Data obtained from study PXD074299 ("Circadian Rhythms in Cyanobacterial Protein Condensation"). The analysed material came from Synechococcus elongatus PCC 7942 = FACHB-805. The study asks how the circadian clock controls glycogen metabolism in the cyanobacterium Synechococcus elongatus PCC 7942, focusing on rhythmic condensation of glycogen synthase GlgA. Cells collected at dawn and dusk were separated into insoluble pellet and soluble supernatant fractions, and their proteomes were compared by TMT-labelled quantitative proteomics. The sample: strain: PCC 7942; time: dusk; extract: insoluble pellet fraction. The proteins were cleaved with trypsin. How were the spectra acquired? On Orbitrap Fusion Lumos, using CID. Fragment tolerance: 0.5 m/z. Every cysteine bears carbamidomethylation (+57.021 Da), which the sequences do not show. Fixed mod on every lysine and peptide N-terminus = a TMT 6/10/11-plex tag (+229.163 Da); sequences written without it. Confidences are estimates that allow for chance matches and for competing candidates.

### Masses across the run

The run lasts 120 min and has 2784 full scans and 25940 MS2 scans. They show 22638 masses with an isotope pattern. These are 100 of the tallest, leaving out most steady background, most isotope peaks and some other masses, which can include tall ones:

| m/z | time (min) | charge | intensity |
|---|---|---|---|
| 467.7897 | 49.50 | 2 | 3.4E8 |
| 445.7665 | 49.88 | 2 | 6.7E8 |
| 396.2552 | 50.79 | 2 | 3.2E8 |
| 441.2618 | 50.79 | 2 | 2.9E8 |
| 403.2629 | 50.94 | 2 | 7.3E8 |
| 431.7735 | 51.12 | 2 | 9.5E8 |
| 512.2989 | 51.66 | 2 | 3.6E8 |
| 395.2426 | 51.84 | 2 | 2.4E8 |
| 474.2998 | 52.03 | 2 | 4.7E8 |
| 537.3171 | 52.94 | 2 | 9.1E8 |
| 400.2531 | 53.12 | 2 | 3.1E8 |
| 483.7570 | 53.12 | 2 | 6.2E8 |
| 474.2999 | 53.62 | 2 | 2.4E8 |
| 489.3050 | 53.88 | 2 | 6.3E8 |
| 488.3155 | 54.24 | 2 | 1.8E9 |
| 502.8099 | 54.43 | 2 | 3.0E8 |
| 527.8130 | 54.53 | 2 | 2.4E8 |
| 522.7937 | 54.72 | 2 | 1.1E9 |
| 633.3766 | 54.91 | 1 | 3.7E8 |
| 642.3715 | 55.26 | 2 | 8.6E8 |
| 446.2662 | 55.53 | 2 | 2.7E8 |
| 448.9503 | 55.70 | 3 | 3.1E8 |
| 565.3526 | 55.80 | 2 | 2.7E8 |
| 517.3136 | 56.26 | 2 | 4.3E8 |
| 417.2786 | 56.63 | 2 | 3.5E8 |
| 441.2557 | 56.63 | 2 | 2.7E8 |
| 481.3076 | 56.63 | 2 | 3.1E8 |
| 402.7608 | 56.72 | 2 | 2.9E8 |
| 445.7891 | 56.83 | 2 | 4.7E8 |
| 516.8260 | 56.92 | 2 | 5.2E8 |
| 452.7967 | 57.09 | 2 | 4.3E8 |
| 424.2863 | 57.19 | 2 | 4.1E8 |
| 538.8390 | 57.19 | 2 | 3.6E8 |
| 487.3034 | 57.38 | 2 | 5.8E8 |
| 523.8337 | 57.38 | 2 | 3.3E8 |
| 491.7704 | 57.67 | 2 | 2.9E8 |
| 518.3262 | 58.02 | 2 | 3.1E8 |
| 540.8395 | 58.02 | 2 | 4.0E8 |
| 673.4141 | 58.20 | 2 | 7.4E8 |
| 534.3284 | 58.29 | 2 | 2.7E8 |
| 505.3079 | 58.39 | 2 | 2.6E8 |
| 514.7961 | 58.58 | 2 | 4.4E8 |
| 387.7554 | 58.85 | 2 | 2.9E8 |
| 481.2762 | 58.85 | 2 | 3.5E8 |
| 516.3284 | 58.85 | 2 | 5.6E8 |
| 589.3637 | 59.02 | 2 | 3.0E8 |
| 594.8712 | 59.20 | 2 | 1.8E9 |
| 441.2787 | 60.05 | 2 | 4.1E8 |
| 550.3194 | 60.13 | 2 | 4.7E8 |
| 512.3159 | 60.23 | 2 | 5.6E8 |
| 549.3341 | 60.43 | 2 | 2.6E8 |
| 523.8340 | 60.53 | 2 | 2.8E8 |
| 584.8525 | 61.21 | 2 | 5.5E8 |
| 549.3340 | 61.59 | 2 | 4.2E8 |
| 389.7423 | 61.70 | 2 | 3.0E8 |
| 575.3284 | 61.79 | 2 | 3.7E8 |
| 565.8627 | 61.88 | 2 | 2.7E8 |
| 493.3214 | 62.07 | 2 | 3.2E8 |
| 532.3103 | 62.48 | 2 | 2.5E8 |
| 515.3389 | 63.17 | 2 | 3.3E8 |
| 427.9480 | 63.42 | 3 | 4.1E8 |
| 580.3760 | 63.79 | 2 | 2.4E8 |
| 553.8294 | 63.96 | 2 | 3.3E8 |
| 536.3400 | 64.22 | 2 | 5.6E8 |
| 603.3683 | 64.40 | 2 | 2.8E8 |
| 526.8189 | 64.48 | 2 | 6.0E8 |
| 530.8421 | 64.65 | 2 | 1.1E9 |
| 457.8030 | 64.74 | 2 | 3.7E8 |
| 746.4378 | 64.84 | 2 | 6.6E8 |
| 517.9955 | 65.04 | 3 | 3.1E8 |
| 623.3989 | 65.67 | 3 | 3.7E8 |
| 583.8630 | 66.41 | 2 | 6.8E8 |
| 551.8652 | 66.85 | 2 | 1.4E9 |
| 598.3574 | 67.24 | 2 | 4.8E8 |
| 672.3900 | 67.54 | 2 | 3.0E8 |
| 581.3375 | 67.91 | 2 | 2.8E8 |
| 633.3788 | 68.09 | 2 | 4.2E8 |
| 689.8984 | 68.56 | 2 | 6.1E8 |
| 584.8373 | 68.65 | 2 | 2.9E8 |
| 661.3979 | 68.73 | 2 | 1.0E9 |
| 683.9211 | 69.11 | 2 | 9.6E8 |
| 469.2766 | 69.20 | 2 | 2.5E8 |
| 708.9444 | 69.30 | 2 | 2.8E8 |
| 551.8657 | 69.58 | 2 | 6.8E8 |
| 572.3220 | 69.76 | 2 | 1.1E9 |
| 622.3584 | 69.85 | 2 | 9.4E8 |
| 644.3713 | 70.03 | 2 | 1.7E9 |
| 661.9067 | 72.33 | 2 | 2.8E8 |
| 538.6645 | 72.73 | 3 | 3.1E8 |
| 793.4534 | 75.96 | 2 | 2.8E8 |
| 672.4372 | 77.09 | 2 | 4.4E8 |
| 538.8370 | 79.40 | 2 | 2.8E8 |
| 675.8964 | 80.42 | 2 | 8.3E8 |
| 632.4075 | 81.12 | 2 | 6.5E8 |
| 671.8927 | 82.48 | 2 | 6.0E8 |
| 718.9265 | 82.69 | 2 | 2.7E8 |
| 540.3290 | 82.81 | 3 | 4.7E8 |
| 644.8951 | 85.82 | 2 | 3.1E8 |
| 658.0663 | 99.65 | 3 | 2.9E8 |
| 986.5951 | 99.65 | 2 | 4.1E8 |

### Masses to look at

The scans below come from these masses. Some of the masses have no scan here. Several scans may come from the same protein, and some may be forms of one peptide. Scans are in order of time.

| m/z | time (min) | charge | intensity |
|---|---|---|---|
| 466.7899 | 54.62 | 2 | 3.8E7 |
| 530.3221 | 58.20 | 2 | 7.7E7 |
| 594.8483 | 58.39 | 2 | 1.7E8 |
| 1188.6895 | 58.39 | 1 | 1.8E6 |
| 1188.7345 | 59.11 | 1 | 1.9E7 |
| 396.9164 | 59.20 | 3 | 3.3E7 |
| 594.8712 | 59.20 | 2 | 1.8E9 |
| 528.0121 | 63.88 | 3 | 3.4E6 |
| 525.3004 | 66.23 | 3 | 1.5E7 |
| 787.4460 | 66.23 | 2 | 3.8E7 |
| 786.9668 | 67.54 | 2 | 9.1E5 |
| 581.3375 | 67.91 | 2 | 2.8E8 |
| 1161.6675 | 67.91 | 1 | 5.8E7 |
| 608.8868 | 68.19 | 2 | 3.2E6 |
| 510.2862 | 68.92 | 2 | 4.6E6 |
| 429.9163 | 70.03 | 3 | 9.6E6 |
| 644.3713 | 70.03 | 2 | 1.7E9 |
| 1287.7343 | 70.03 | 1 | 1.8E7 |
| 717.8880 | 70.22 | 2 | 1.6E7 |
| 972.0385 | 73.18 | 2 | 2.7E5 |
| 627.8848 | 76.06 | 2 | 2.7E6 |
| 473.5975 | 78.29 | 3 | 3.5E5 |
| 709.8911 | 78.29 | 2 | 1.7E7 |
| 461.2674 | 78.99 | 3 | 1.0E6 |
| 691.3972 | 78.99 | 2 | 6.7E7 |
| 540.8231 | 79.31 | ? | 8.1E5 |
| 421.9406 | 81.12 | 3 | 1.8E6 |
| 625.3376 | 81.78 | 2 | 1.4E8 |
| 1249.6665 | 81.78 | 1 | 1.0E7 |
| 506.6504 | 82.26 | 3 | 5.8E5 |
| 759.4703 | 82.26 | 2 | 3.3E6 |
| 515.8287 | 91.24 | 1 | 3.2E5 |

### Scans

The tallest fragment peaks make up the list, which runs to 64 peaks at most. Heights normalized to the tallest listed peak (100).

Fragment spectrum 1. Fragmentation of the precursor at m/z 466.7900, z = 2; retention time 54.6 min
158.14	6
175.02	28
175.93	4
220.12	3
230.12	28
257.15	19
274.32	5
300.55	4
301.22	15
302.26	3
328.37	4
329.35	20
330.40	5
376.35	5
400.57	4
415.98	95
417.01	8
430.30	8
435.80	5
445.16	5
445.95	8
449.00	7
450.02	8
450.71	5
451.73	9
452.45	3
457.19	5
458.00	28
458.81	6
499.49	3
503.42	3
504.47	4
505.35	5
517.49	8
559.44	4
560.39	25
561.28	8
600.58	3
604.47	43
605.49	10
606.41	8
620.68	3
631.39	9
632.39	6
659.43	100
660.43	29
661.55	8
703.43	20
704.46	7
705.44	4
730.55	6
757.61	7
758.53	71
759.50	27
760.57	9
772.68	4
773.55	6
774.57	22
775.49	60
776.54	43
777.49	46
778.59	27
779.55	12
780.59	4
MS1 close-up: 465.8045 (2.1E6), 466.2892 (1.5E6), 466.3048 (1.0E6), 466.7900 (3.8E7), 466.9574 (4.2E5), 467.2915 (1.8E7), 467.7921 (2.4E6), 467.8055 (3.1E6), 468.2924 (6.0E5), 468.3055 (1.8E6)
Rank 1: VSSGVVR, probability 0.99
Ion assignments: y1 (175.02) | y2 (274.32) | y4 (430.30) | y5 (517.49) | y6 (604.47) | b1 (329.35) | b3 (503.42) | b4 (560.39) | b5 (659.43) | b6 (758.53) | y1-NH3 (158.14) | y2-NH3 (257.15) | a1 (301.22) | a6 (730.55) | parent-H2O 2+ (458.00) | b4 M+1 (561.28) | y6 M+1 (605.49) | b5 M+1 (660.43) | b6 M+1 (759.50)

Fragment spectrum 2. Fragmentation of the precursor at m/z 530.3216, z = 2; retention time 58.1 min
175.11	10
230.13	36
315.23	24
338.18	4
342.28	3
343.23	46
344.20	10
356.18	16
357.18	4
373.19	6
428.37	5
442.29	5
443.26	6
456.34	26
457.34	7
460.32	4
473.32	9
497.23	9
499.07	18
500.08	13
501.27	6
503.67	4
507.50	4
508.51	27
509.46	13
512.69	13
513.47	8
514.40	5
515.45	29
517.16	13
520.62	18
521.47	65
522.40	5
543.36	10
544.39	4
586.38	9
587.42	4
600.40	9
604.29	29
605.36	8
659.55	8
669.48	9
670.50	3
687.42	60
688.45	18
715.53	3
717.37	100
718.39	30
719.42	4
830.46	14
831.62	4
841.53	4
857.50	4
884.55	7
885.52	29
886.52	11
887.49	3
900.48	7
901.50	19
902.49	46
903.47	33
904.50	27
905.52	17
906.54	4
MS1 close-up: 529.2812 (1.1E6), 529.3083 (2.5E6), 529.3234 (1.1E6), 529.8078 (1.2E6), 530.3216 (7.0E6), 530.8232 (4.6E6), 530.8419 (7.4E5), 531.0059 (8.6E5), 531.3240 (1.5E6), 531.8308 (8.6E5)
Rank 1: IISGSPTR, probability 0.99
Ion assignments: y1 (175.11) | y3 (373.19) | y4 (460.32) | y5 (517.16) | y6 (604.29) | y7 (717.37) | b1 (343.23) | b2 (456.34) | b3 (543.36) | b4 (600.40) | b5 (687.42) | b7 (885.52) | y3-NH3 (356.18) | y4-H2O (442.29) | y4-NH3 (443.26) | b5-H2O (669.48) | a1 (315.23) | a2 (428.37) | a3 (515.45) | a7 (857.50) | parent-H2O 2+ (521.47) | y3-NH3 M+1 (357.18) | b2 M+1 (457.34) | b3 M+1 (544.39) | y6 M+1 (605.36) | b5-H2O M+1 (670.50) | b5 M+1 (688.45) | y7 M+1 (718.39) | b7 M+1 (886.52)

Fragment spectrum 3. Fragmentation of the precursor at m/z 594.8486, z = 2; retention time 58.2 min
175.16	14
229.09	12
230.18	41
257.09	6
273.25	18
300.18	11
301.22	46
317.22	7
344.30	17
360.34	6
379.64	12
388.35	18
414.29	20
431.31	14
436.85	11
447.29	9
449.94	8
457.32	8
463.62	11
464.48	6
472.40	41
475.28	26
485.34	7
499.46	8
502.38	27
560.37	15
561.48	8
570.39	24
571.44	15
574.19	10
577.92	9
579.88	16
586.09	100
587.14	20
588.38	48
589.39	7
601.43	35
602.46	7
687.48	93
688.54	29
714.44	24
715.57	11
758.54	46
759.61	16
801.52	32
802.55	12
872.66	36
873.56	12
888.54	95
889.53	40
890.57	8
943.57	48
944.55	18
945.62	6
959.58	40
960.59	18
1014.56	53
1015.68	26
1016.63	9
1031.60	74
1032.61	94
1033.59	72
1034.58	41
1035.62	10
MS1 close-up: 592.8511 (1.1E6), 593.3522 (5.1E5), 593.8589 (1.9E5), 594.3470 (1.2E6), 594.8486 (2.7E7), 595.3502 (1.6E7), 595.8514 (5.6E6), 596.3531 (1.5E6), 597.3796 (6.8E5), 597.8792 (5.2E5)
Rank 1: ASSIVANAAR, probability 0.99
Ion assignments: y1 (175.16) | y3 (317.22) | y4 (431.31) | y5 (502.38) | y6 (601.43) | y7 (714.44) | y8 (801.52) | y9 (888.54) | b1 (301.22) | b2 (388.35) | b3 (475.28) | b4 (588.38) | b5 (687.48) | b6 (758.54) | b7 (872.66) | b8 (943.57) | b9 (1014.56) | y3-NH3 (300.18) | y4-NH3 (414.29) | y5-NH3 (485.34) | b3-H2O (457.32) | b4-H2O (570.39) | a1 (273.25) | a2 (360.34) | a3 (447.29) | a4 (560.37) | parent-H2O 2+ (586.09) | b4 M+1 (589.39) | y6 M+1 (602.46) | b5 M+1 (688.54) | y7 M+1 (715.57) | b6 M+1 (759.61) | y8 M+1 (802.55) | b7 M+1 (873.56) | y9 M+1 (889.53) | b8 M+1 (944.55) | b9 M+1 (1015.68)

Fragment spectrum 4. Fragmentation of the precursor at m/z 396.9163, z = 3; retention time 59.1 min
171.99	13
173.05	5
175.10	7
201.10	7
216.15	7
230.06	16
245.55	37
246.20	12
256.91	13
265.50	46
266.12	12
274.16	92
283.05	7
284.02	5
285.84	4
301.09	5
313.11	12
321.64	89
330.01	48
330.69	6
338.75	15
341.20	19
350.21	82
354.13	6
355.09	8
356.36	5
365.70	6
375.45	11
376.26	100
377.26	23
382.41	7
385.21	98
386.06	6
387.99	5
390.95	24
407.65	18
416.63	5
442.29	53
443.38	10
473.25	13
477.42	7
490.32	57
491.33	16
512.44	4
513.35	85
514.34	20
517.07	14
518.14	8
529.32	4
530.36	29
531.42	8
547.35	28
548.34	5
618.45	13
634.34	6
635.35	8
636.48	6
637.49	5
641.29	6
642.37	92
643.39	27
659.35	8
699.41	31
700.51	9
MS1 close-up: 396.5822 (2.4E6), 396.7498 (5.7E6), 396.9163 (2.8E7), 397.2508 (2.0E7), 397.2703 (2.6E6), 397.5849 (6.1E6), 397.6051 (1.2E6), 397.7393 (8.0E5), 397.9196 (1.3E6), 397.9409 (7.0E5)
Rank 1: LVAEGNK, probability 0.99
Ion assignments: y1 (376.26) | y2 (490.32) | y3 (547.35) | y3 2+ (274.16) | y4 2+ (338.75) | b2 (442.29) | b3 (513.35) | b4 (642.37) | b4 2+ (321.64) | b5 (699.41) | b5 2+ (350.21) | y2-NH3 (473.25) | y3-H2O (529.32) | y4-NH3 (659.35) | b5-H2O 2+ (341.20) | parent-H2O 3+ (390.95) | y1 M+1 (377.26) | b2 M+1 (443.38) | y2 M+1 (491.33) | b3 M+1 (514.34) | y3 M+1 (548.34) | b4 M+1 (643.39) | b5 M+1 (700.51)

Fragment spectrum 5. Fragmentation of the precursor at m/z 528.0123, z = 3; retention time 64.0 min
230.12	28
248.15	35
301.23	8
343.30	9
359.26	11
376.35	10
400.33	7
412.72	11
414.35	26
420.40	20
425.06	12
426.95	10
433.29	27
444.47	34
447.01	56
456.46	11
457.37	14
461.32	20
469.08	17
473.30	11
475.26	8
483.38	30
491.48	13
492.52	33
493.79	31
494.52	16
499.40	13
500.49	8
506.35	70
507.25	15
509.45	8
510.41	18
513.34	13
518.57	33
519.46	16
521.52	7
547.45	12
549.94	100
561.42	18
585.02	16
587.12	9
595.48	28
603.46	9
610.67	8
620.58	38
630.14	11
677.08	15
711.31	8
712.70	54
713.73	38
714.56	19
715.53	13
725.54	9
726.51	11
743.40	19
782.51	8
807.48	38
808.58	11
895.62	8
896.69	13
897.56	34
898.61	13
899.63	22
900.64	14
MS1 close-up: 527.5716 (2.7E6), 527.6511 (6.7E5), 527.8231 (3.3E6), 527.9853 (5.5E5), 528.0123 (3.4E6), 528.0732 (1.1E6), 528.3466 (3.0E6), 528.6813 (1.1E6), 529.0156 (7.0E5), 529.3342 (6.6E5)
Rank 1: IAIVGRPNVGK, probability 0.95
Ion assignments: y1 (376.35) | y2 (433.29) | y5 (743.40) | y6 (899.63) | y9 2+ (585.02) | y10 2+ (620.58) | b1 (343.30) | b2 (414.35) | b6 2+ (420.40) | b7 2+ (469.08) | y1-NH3 (359.26) | b3-H2O (509.45) | a3 (499.40) | y6 M+1 (900.64)

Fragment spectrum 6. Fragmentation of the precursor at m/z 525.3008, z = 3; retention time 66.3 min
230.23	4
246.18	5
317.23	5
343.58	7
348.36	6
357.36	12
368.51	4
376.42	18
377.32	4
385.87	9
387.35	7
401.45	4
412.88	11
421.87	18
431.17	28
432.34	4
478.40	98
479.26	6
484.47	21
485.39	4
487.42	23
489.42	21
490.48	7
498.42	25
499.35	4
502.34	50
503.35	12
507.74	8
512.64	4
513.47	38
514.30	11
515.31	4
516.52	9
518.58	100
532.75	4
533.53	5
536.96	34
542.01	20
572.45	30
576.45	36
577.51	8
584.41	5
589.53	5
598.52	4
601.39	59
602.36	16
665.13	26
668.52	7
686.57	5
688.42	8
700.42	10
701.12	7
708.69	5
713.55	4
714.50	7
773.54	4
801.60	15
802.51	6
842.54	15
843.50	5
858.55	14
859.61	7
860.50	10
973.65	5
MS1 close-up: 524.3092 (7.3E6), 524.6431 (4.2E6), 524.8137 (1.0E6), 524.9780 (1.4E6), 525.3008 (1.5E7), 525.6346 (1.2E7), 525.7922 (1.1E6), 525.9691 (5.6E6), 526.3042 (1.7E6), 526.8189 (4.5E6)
Compared with scan 3, the neutral mass is about 385.20 Da heavier. The peaks in common include scan 3's y3, y5, y6, y7 and y8. Shifted by that mass: scan 3's b1 to 686.57 (b5 here), b2 to 773.54 (b6 here), b3 to 860.50 (b7 here), b4 to 973.65 (b8 here).
Rank 1: ITGNASSIVANAAR, probability 0.99
Ion assignments: y2 (246.18) | y3 (317.23) | y5 (502.34) | y6 (601.39) | y7 (714.50) | y8 (801.60) | y8 2+ (401.45) | b5 (686.57) | b6 (773.54) | b7 (860.50) | b8 (973.65) | b8 2+ (487.42) | b9 2+ (536.96) | b10 2+ (572.45) | b12 2+ (665.13) | b13 2+ (700.42) | y6-NH3 (584.41) | b5-H2O (668.52) | b7-H2O (842.54) | b7-H2O 2+ (421.87) | b8-H2O 2+ (478.40) | y4 or b7 2+ (431.17) | y5 M+1 (503.35) | y6 M+1 (602.36) | y8 M+1 (802.51)

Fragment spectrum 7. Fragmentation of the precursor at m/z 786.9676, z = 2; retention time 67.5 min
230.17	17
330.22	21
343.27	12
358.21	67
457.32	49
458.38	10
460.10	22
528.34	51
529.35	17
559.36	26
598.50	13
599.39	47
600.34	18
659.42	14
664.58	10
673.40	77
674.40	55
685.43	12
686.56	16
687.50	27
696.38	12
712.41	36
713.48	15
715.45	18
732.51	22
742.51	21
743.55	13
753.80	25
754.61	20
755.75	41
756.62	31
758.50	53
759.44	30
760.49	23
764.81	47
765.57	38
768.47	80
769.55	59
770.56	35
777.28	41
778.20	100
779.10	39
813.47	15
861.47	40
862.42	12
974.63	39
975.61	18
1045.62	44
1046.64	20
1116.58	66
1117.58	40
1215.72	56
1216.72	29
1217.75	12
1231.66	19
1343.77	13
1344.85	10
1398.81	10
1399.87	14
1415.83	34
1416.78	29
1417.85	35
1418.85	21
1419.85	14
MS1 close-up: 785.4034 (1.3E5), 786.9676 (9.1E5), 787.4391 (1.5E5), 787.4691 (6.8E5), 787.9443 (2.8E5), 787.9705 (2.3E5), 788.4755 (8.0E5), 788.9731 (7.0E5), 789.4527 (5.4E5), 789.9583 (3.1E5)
Rank 1: QVAALTTAQTALR, probability 0.99
Ion assignments: y6 (659.42) | y7 (760.49) | y8 (861.47) | y9 (974.63) | y10 (1045.62) | y11 (1116.58) | y12 (1215.72) | b1 (358.21) | b2 (457.32) | b3 (528.34) | b4 (599.39) | b5 (712.41) | b6 (813.47) | b12 (1398.81) | y7-H2O (742.51) | a1 (330.22) | parent-H2O 2+ (778.20) | b2 M+1 (458.38) | b3 M+1 (529.35) | b4 M+1 (600.34) | b5 M+1 (713.48) | y7-H2O M+1 (743.55) | y8 M+1 (862.42) | y9 M+1 (975.61) | y10 M+1 (1046.64) | y11 M+1 (1117.58) | y12 M+1 (1216.72)

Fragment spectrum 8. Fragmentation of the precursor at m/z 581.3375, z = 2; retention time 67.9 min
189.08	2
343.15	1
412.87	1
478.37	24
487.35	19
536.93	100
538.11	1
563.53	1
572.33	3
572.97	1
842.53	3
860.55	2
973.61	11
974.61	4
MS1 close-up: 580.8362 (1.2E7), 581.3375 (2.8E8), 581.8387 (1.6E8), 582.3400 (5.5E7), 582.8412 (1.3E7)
Relative to scan 6, this peptide measures about 412.22 Da lighter. The peaks in common include scan 6's b7 and b8. Shifted by that mass: that scan's y6 to 189.08 (y2 here).
Rank 1: ITGNASSIVA, probability 0.90
Ion assignments: y2 (189.08) | b7 (860.55) | b8 (973.61) | b7-H2O (842.53) | parent-H2O 2+ (572.33) | b8 M+1 (974.61)

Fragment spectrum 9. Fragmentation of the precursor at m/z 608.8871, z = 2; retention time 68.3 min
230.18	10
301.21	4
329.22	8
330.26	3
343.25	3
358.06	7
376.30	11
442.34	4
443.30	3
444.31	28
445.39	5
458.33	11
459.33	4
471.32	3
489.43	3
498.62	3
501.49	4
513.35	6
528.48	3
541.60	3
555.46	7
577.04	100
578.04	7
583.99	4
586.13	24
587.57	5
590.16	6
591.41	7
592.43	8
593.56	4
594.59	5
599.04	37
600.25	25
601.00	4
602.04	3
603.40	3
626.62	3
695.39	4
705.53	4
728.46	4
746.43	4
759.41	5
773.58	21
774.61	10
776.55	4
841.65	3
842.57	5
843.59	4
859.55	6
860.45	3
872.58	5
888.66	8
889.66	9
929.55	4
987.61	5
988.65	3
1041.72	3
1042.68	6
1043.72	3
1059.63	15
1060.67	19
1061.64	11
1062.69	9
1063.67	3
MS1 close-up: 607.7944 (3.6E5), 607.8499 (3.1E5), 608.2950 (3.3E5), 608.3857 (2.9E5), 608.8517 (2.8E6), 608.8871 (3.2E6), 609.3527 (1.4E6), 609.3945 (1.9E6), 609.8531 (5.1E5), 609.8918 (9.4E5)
Rank 1: VDGINLK, probability 0.99
Ion assignments: y1 (376.30) | y2 (489.43) | y3 (603.40) | y5 (773.58) | y6 (888.66) | b1 (329.22) | b2 (444.31) | b5 (728.46) | b6 (841.65) | a1 (301.21) | b2 M+1 (445.39) | y5 M+1 (774.61)

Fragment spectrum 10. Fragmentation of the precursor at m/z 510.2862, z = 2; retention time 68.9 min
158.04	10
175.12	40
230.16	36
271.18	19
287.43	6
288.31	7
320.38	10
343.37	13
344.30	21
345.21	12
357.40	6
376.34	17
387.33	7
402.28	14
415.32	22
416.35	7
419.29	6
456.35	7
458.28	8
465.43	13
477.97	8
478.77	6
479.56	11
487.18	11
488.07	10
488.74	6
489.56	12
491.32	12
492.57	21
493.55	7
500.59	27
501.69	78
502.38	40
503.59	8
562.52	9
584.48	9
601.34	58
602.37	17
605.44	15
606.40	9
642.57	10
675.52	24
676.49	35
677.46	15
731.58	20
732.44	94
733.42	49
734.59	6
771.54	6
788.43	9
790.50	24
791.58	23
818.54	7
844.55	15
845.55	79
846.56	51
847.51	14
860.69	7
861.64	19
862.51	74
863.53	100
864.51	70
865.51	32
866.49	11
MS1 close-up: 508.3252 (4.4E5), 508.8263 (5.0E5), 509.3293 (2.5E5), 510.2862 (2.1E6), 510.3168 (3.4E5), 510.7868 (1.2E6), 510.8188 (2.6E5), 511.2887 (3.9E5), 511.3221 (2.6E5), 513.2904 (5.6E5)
Rank 1: GGAWMIR, probability 0.99
Ion assignments: y1 (175.12) | y2 (288.31) | y3 (419.29) | y4 (605.44) | y5 (676.49) | y6 (733.42) | b1 (287.43) | b2 (344.30) | b3 (415.32) | b4 (601.34) | b5 (732.44) | b6 (845.55) | y3-NH3 (402.28) | a3 (387.33) | parent-H2O 2+ (501.69) | b3 M+1 (416.35) | b4 M+1 (602.37) | y5 M+1 (677.46) | y6 M+1 (734.59) | b6 M+1 (846.56)

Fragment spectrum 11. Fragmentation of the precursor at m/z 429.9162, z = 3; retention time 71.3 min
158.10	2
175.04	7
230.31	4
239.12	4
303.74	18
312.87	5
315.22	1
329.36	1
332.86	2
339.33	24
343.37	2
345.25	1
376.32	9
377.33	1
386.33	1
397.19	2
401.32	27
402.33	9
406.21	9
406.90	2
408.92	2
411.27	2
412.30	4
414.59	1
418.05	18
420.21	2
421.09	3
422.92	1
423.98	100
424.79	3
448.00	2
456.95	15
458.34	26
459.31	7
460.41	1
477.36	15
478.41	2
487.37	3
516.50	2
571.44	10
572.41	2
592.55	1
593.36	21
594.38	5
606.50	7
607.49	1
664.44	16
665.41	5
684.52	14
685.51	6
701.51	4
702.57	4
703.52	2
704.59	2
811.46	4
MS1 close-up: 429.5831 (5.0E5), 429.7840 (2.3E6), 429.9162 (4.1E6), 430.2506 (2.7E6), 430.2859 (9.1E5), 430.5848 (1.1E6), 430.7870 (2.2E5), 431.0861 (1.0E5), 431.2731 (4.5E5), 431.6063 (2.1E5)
Rank 1: TFDAFTK, probability 0.99
Ion assignments: y1 (376.32) | y2 (477.36) | y3 2+ (312.87) | b3 (593.36) | b4 (664.44) | b4 2+ (332.86) | b5 (811.46) | b6 2+ (456.95) | y3-H2O (606.50) | y4-H2O 2+ (339.33) | b5 2+ or y5 2+ (406.21) | parent-H2O 3+ (423.98) | y1 M+1 (377.33) | b3 M+1 (594.38) | y3-H2O M+1 (607.49) | b4 M+1 (665.41)

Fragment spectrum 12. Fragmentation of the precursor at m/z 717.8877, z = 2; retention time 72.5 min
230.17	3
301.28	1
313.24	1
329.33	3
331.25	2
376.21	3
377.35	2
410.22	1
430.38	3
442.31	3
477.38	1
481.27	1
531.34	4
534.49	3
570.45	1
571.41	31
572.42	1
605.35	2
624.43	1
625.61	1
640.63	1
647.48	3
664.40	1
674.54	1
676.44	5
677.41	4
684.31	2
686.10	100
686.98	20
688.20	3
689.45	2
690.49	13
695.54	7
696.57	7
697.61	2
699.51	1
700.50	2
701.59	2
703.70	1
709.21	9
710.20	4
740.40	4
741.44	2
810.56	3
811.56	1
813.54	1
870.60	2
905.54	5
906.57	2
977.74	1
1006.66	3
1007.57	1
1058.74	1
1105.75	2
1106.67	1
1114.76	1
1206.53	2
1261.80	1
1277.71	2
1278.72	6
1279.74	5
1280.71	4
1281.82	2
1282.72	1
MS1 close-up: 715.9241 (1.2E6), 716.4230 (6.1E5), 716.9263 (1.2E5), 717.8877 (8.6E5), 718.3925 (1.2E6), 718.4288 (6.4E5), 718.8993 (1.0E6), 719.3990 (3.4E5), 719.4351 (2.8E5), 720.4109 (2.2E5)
Rank 1: M[Oxidation]TFDAFTK, probability 0.90
Ion assignments: y1 (376.21) | y4 (695.54) | y5 (810.56) | b4 (740.40) | parent-H2O 2+ (709.21) | b4 M+1 (741.44)

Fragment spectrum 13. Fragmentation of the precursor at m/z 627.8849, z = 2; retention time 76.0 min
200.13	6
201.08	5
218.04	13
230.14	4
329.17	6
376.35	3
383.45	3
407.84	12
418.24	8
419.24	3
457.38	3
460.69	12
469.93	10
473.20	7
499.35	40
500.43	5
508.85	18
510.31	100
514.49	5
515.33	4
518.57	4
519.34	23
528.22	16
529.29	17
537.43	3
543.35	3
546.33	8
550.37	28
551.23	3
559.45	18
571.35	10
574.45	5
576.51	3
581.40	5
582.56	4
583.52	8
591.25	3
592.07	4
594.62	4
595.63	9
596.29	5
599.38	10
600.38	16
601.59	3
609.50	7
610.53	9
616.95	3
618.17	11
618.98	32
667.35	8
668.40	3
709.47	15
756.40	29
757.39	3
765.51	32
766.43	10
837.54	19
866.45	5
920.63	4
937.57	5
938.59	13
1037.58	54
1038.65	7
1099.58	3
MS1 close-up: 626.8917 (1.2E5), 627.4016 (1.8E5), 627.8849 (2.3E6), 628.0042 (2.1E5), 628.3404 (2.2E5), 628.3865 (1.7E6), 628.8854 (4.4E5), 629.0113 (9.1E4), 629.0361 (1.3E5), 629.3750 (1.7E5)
Rank 1: unknown

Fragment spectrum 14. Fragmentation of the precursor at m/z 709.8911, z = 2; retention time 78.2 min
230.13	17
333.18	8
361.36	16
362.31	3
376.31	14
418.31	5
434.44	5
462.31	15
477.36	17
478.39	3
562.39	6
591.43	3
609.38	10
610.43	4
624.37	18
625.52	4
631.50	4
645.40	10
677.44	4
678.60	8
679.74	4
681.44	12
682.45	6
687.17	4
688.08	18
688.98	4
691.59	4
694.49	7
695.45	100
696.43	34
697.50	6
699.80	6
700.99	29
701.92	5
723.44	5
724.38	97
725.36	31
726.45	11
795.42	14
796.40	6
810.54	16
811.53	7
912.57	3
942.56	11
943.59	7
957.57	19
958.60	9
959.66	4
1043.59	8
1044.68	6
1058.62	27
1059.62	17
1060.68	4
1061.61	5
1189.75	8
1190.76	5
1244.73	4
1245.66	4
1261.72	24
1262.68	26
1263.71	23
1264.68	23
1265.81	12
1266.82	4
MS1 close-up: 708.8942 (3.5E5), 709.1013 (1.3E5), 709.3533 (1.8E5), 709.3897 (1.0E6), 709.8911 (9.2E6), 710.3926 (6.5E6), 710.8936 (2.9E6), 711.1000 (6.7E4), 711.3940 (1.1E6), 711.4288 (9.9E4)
Compared with scan 12, this peptide measures about 15.99 Da lighter. Shared peaks include that scan's y1, y4 and y5. Moved by the same mass: that scan's b4 to 724.38.
Rank 1: MTFDAFTK, probability 0.99
Ion assignments: y1 (376.31) | y2 (477.36) | y3 (624.37) | y4 (695.45) | y5 (810.54) | y6 (957.57) | y7 (1058.62) | b1 (361.36) | b2 (462.31) | b3 (609.38) | b4 (724.38) | b5 (795.42) | b6 (942.56) | b7 (1043.59) | y4-H2O (677.44) | b3-H2O (591.43) | a1 (333.18) | a2 (434.44) | parent-H2O 2+ (700.99) | b1 M+1 (362.31) | y2 M+1 (478.39) | b3 M+1 (610.43) | y3 M+1 (625.52) | y4 M+1 (696.43) | b4 M+1 (725.36) | b5 M+1 (796.40) | y5 M+1 (811.53) | b6 M+1 (943.59) | y6 M+1 (958.60) | b7 M+1 (1044.68) | y7 M+1 (1059.62)

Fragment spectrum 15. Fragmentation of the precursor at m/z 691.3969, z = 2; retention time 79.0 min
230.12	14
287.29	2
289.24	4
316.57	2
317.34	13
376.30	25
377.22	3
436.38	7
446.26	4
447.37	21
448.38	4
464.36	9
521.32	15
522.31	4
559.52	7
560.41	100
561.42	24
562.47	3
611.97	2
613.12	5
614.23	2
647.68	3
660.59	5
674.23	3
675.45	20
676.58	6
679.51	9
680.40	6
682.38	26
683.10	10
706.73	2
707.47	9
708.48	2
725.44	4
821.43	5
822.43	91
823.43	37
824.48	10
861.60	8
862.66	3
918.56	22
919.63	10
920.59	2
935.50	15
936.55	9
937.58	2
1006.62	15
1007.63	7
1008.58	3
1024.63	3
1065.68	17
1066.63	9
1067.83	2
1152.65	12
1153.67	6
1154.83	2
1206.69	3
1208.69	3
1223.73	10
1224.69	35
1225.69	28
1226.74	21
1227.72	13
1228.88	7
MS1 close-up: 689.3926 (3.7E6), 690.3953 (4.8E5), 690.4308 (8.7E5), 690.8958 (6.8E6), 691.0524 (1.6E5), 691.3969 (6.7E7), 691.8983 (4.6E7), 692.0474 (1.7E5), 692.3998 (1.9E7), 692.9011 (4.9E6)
Rank 1: SFGWDLAK, probability 0.99
Ion assignments: y1 (376.30) | y2 (447.37) | y3 (560.41) | y4 (675.45) | y5 (861.60) | y6 (918.56) | y7 (1065.68) | b1 (317.34) | b2 (464.36) | b3 (521.32) | b4 (707.47) | b5 (822.43) | b6 (935.50) | b7 (1006.62) | b2-H2O (446.26) | a1 (289.24) | a2 (436.38) | parent-H2O 2+ (682.38) | y1 M+1 (377.22) | y2 M+1 (448.38) | b3 M+1 (522.31) | y3 M+1 (561.42) | y4 M+1 (676.58) | b4 M+1 (708.48) | b5 M+1 (823.43) | y5 M+1 (862.66) | y6 M+1 (919.63) | b6 M+1 (936.55) | b7 M+1 (1007.63) | y7 M+1 (1066.63)

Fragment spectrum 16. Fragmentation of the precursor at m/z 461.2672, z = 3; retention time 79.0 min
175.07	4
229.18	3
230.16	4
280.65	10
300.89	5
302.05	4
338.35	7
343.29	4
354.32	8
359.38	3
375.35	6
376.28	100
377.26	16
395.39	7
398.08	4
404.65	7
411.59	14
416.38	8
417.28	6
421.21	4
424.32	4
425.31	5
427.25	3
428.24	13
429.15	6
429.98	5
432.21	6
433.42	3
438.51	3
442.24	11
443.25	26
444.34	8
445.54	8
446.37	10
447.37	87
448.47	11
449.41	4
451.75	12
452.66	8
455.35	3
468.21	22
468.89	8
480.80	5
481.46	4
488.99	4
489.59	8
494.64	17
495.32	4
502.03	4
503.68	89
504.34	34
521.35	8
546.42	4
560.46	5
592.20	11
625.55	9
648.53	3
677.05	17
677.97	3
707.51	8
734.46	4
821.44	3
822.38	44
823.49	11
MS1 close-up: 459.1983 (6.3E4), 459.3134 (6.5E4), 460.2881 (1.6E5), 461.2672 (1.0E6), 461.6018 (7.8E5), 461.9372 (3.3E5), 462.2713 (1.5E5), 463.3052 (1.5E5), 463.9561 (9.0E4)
The same neutral mass as scan 15, in a different charge state and at about the same time. Shared peaks include that scan's b3, b4, b5, y1, y2 and y3.
Rank 1: SFGWDLAK, probability 0.99
Ion assignments: y1 (376.28) | y2 (447.37) | y3 (560.46) | y3 2+ (280.65) | y4 2+ (338.35) | b3 (521.35) | b4 (707.51) | b5 (822.38) | b5 2+ (411.59) | b6 2+ (468.21) | b7 2+ (503.68) | b2-H2O (446.37) | y1 M+1 (377.26) | y2 M+1 (448.47) | b5 M+1 (823.49)

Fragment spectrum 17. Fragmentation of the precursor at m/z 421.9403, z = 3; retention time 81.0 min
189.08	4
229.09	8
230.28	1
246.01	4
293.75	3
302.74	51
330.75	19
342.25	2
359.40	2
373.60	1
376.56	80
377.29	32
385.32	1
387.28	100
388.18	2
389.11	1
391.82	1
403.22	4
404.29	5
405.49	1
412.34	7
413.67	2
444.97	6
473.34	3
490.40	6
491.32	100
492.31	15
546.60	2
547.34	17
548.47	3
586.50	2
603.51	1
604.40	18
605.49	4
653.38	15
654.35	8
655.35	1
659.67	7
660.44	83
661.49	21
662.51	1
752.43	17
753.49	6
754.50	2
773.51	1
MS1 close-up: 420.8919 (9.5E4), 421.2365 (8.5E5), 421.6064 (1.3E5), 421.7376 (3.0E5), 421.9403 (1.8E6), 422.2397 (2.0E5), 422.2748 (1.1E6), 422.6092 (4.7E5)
Rank 1: GLFIIDK, probability 0.70
Ion assignments: y2 (491.32) | y3 (604.40) | y3 2+ (302.74) | b3 (547.34) | b4 (660.44) | b4 2+ (330.75) | b5 (773.51) | b5 2+ (387.28) | b6 2+ (444.97) | y2-H2O (473.34) | y2 M+1 (492.31) | b3 M+1 (548.47) | y3 M+1 (605.49) | b4 M+1 (661.49)

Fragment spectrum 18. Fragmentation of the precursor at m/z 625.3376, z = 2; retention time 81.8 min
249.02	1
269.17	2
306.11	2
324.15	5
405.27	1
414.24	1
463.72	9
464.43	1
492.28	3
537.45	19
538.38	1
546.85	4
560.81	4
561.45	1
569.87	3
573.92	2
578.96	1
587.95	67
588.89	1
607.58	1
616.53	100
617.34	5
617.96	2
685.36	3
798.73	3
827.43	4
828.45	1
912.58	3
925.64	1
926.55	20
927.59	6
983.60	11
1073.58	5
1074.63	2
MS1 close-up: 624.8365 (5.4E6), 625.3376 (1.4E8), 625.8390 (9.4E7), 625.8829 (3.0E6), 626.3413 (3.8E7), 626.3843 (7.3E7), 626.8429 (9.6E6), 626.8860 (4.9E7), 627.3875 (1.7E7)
Rank 1: YVTYAVFTG, probability 0.99
Ion assignments: y3 (324.15) | b2 (492.28) | b5 (827.43) | b6 (926.55) | b7 (1073.58) | y3-H2O (306.11) | parent-H2O 2+ (616.53) | b5 M+1 (828.45) | b6 M+1 (927.59) | b7 M+1 (1074.63)

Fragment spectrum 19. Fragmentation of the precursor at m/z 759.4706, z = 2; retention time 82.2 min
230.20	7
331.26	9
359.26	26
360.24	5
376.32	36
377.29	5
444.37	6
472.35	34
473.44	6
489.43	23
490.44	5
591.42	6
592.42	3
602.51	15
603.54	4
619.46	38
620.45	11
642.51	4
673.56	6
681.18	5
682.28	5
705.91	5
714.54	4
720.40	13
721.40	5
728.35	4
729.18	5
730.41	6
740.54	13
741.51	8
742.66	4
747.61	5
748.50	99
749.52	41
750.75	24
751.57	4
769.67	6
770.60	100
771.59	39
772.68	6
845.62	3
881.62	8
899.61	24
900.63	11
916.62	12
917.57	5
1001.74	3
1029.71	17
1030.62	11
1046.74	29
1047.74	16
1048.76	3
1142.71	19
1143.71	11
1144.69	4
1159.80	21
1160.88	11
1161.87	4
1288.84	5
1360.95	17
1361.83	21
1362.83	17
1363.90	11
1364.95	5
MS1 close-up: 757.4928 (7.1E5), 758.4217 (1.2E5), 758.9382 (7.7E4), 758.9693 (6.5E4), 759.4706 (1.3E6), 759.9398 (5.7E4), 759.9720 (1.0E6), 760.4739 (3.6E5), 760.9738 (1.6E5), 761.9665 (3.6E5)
Rank 1: ELFEPALIK, probability 0.99
Ion assignments: y1 (376.32) | y2 (489.43) | y3 (602.51) | y4 (673.56) | y5 (770.60) | y6 (899.61) | y7 (1046.74) | y8 (1159.80) | b1 (359.26) | b2 (472.35) | b3 (619.46) | b4 (748.50) | b5 (845.62) | b6 (916.62) | b8 (1142.71) | y6-H2O (881.62) | b4-H2O (730.41) | a1 (331.26) | a2 (444.37) | a3 (591.42) | a7 (1001.74) | b7 or y7-NH3 (1029.71) | b1 M+1 (360.24) | y1 M+1 (377.29) | b2 M+1 (473.44) | y2 M+1 (490.44) | y3 M+1 (603.54) | b3 M+1 (620.45) | b4 M+1 (749.52) | y5 M+1 (771.59) | y6 M+1 (900.63) | b6 M+1 (917.57) | y7 M+1 (1047.74) | b8 M+1 (1143.71) | y8 M+1 (1160.88)

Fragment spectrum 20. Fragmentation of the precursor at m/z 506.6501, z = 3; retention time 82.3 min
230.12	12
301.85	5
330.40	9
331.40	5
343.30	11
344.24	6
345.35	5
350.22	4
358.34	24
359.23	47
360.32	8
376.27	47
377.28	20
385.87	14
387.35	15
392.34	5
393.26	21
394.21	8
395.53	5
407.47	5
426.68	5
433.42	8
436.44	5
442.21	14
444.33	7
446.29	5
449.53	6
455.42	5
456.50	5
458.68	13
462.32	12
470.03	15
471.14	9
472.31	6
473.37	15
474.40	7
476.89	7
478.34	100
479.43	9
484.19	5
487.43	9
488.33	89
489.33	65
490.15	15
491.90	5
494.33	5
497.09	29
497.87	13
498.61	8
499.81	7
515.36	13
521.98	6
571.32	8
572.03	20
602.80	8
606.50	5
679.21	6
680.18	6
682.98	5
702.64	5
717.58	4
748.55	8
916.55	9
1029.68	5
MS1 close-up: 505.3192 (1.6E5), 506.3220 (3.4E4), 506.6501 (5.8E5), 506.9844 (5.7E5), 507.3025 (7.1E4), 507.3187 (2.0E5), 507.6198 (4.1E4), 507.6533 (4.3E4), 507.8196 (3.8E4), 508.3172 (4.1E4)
Same neutral mass as scan 19, at another charge and at about the same time. Recurring here: scan 19's b1, b4, b6 and y1.
Rank 1: ELFEPALIK, probability 0.99
Ion assignments: y1 (376.27) | y5 2+ (385.87) | b1 (359.23) | b4 (748.55) | b6 (916.55) | b6 2+ (458.68) | b7 (1029.68) | y1-H2O (358.34) | a2 (444.33) | b1 M+1 (360.32)

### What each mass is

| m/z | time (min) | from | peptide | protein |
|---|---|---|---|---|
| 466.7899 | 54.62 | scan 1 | VSSGVVR | kaiC |
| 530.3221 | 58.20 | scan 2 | IISGSPTR | kaiC |
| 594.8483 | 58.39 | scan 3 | ASSIVANAAR | cpcB1 (or a close relative) |
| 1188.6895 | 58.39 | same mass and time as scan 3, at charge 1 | ASSIVANAAR | cpcB1 (or a close relative) |
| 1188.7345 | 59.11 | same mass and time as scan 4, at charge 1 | LVAEGNK | cpcB1 (or a close relative) |
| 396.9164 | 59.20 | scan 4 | LVAEGNK | cpcB1 (or a close relative) |
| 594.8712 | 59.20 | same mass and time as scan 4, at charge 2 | LVAEGNK | cpcB1 (or a close relative) |
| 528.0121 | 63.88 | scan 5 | IAIVGRPNVGK | mnmE |
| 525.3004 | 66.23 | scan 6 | ITGNASSIVANAAR | cpcB1 (or a close relative) |
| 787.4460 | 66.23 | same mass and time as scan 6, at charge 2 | ITGNASSIVANAAR | cpcB1 (or a close relative) |
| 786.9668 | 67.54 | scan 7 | QVAALTTAQTALR | mnmE |
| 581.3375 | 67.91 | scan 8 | ITGNASSIVA | cpcB1 (or a close relative) |
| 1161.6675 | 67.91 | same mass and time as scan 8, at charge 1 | ITGNASSIVA | cpcB1 (or a close relative) |
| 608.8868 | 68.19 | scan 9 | VDGINLK | Dipeptide epimerase (Q31KL6) |
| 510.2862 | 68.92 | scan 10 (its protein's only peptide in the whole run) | GGAWMIR | UDP-galactopyranose mutase (Q31PP3) (rests on one peptide) |
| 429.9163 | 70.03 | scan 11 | TFDAFTK | cpcB1 (or a close relative) |
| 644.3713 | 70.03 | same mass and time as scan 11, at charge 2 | TFDAFTK | cpcB1 (or a close relative) |
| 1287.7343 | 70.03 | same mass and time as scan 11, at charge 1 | TFDAFTK | cpcB1 (or a close relative) |
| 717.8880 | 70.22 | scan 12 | M[Oxidation]TFDAFTK | cpcB1 (or a close relative) |
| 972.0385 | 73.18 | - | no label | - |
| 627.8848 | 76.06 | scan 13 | no label | - |
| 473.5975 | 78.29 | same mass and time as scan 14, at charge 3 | MTFDAFTK | cpcB1 (or a close relative) |
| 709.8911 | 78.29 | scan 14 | MTFDAFTK | cpcB1 (or a close relative) |
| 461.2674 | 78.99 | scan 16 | SFGWDLAK | kaiC |
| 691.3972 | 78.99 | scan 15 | SFGWDLAK | kaiC |
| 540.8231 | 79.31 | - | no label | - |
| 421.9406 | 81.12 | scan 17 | GLFIIDK (uncertain) | tpxA, if the peptide is right |
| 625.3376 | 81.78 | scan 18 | YVTYAVFTG | cpcB1 (or a close relative) |
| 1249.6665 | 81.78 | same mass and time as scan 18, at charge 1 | YVTYAVFTG | cpcB1 (or a close relative) |
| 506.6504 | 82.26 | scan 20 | ELFEPALIK | Dipeptide epimerase (Q31KL6) |
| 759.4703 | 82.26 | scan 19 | ELFEPALIK | Dipeptide epimerase (Q31KL6) |
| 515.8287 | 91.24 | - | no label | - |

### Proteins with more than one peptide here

- Scans 1, 2, 15 and 16: 3 peptides of Circadian clock oscillator protein KaiC (kaiC, Q79PF4). These scans cover residues 89-96, 263-269 and 489-496 of its 519 residues.
- Scans 3, 4, 6, 8, 11, 12, 14 and 18: 7 peptides of C-phycocyanin beta subunit (cpcB1, P06539). These scans cover residues 1-8, 31-37, 45-58 and 93-101 of its 173 residues. Each could also come from a close relative.
- Scans 5 and 7: 2 peptides of tRNA modification GTPase MnmE (mnmE, Q8KPU2). These scans cover residues 226-236 and 400-412 of its 462 residues.
- Scans 9, 19 and 20: 2 peptides of Dipeptide epimerase (Synpcc7942_2373, Q31KL6). These scans cover residues 147-155 and 252-258 of its 344 residues.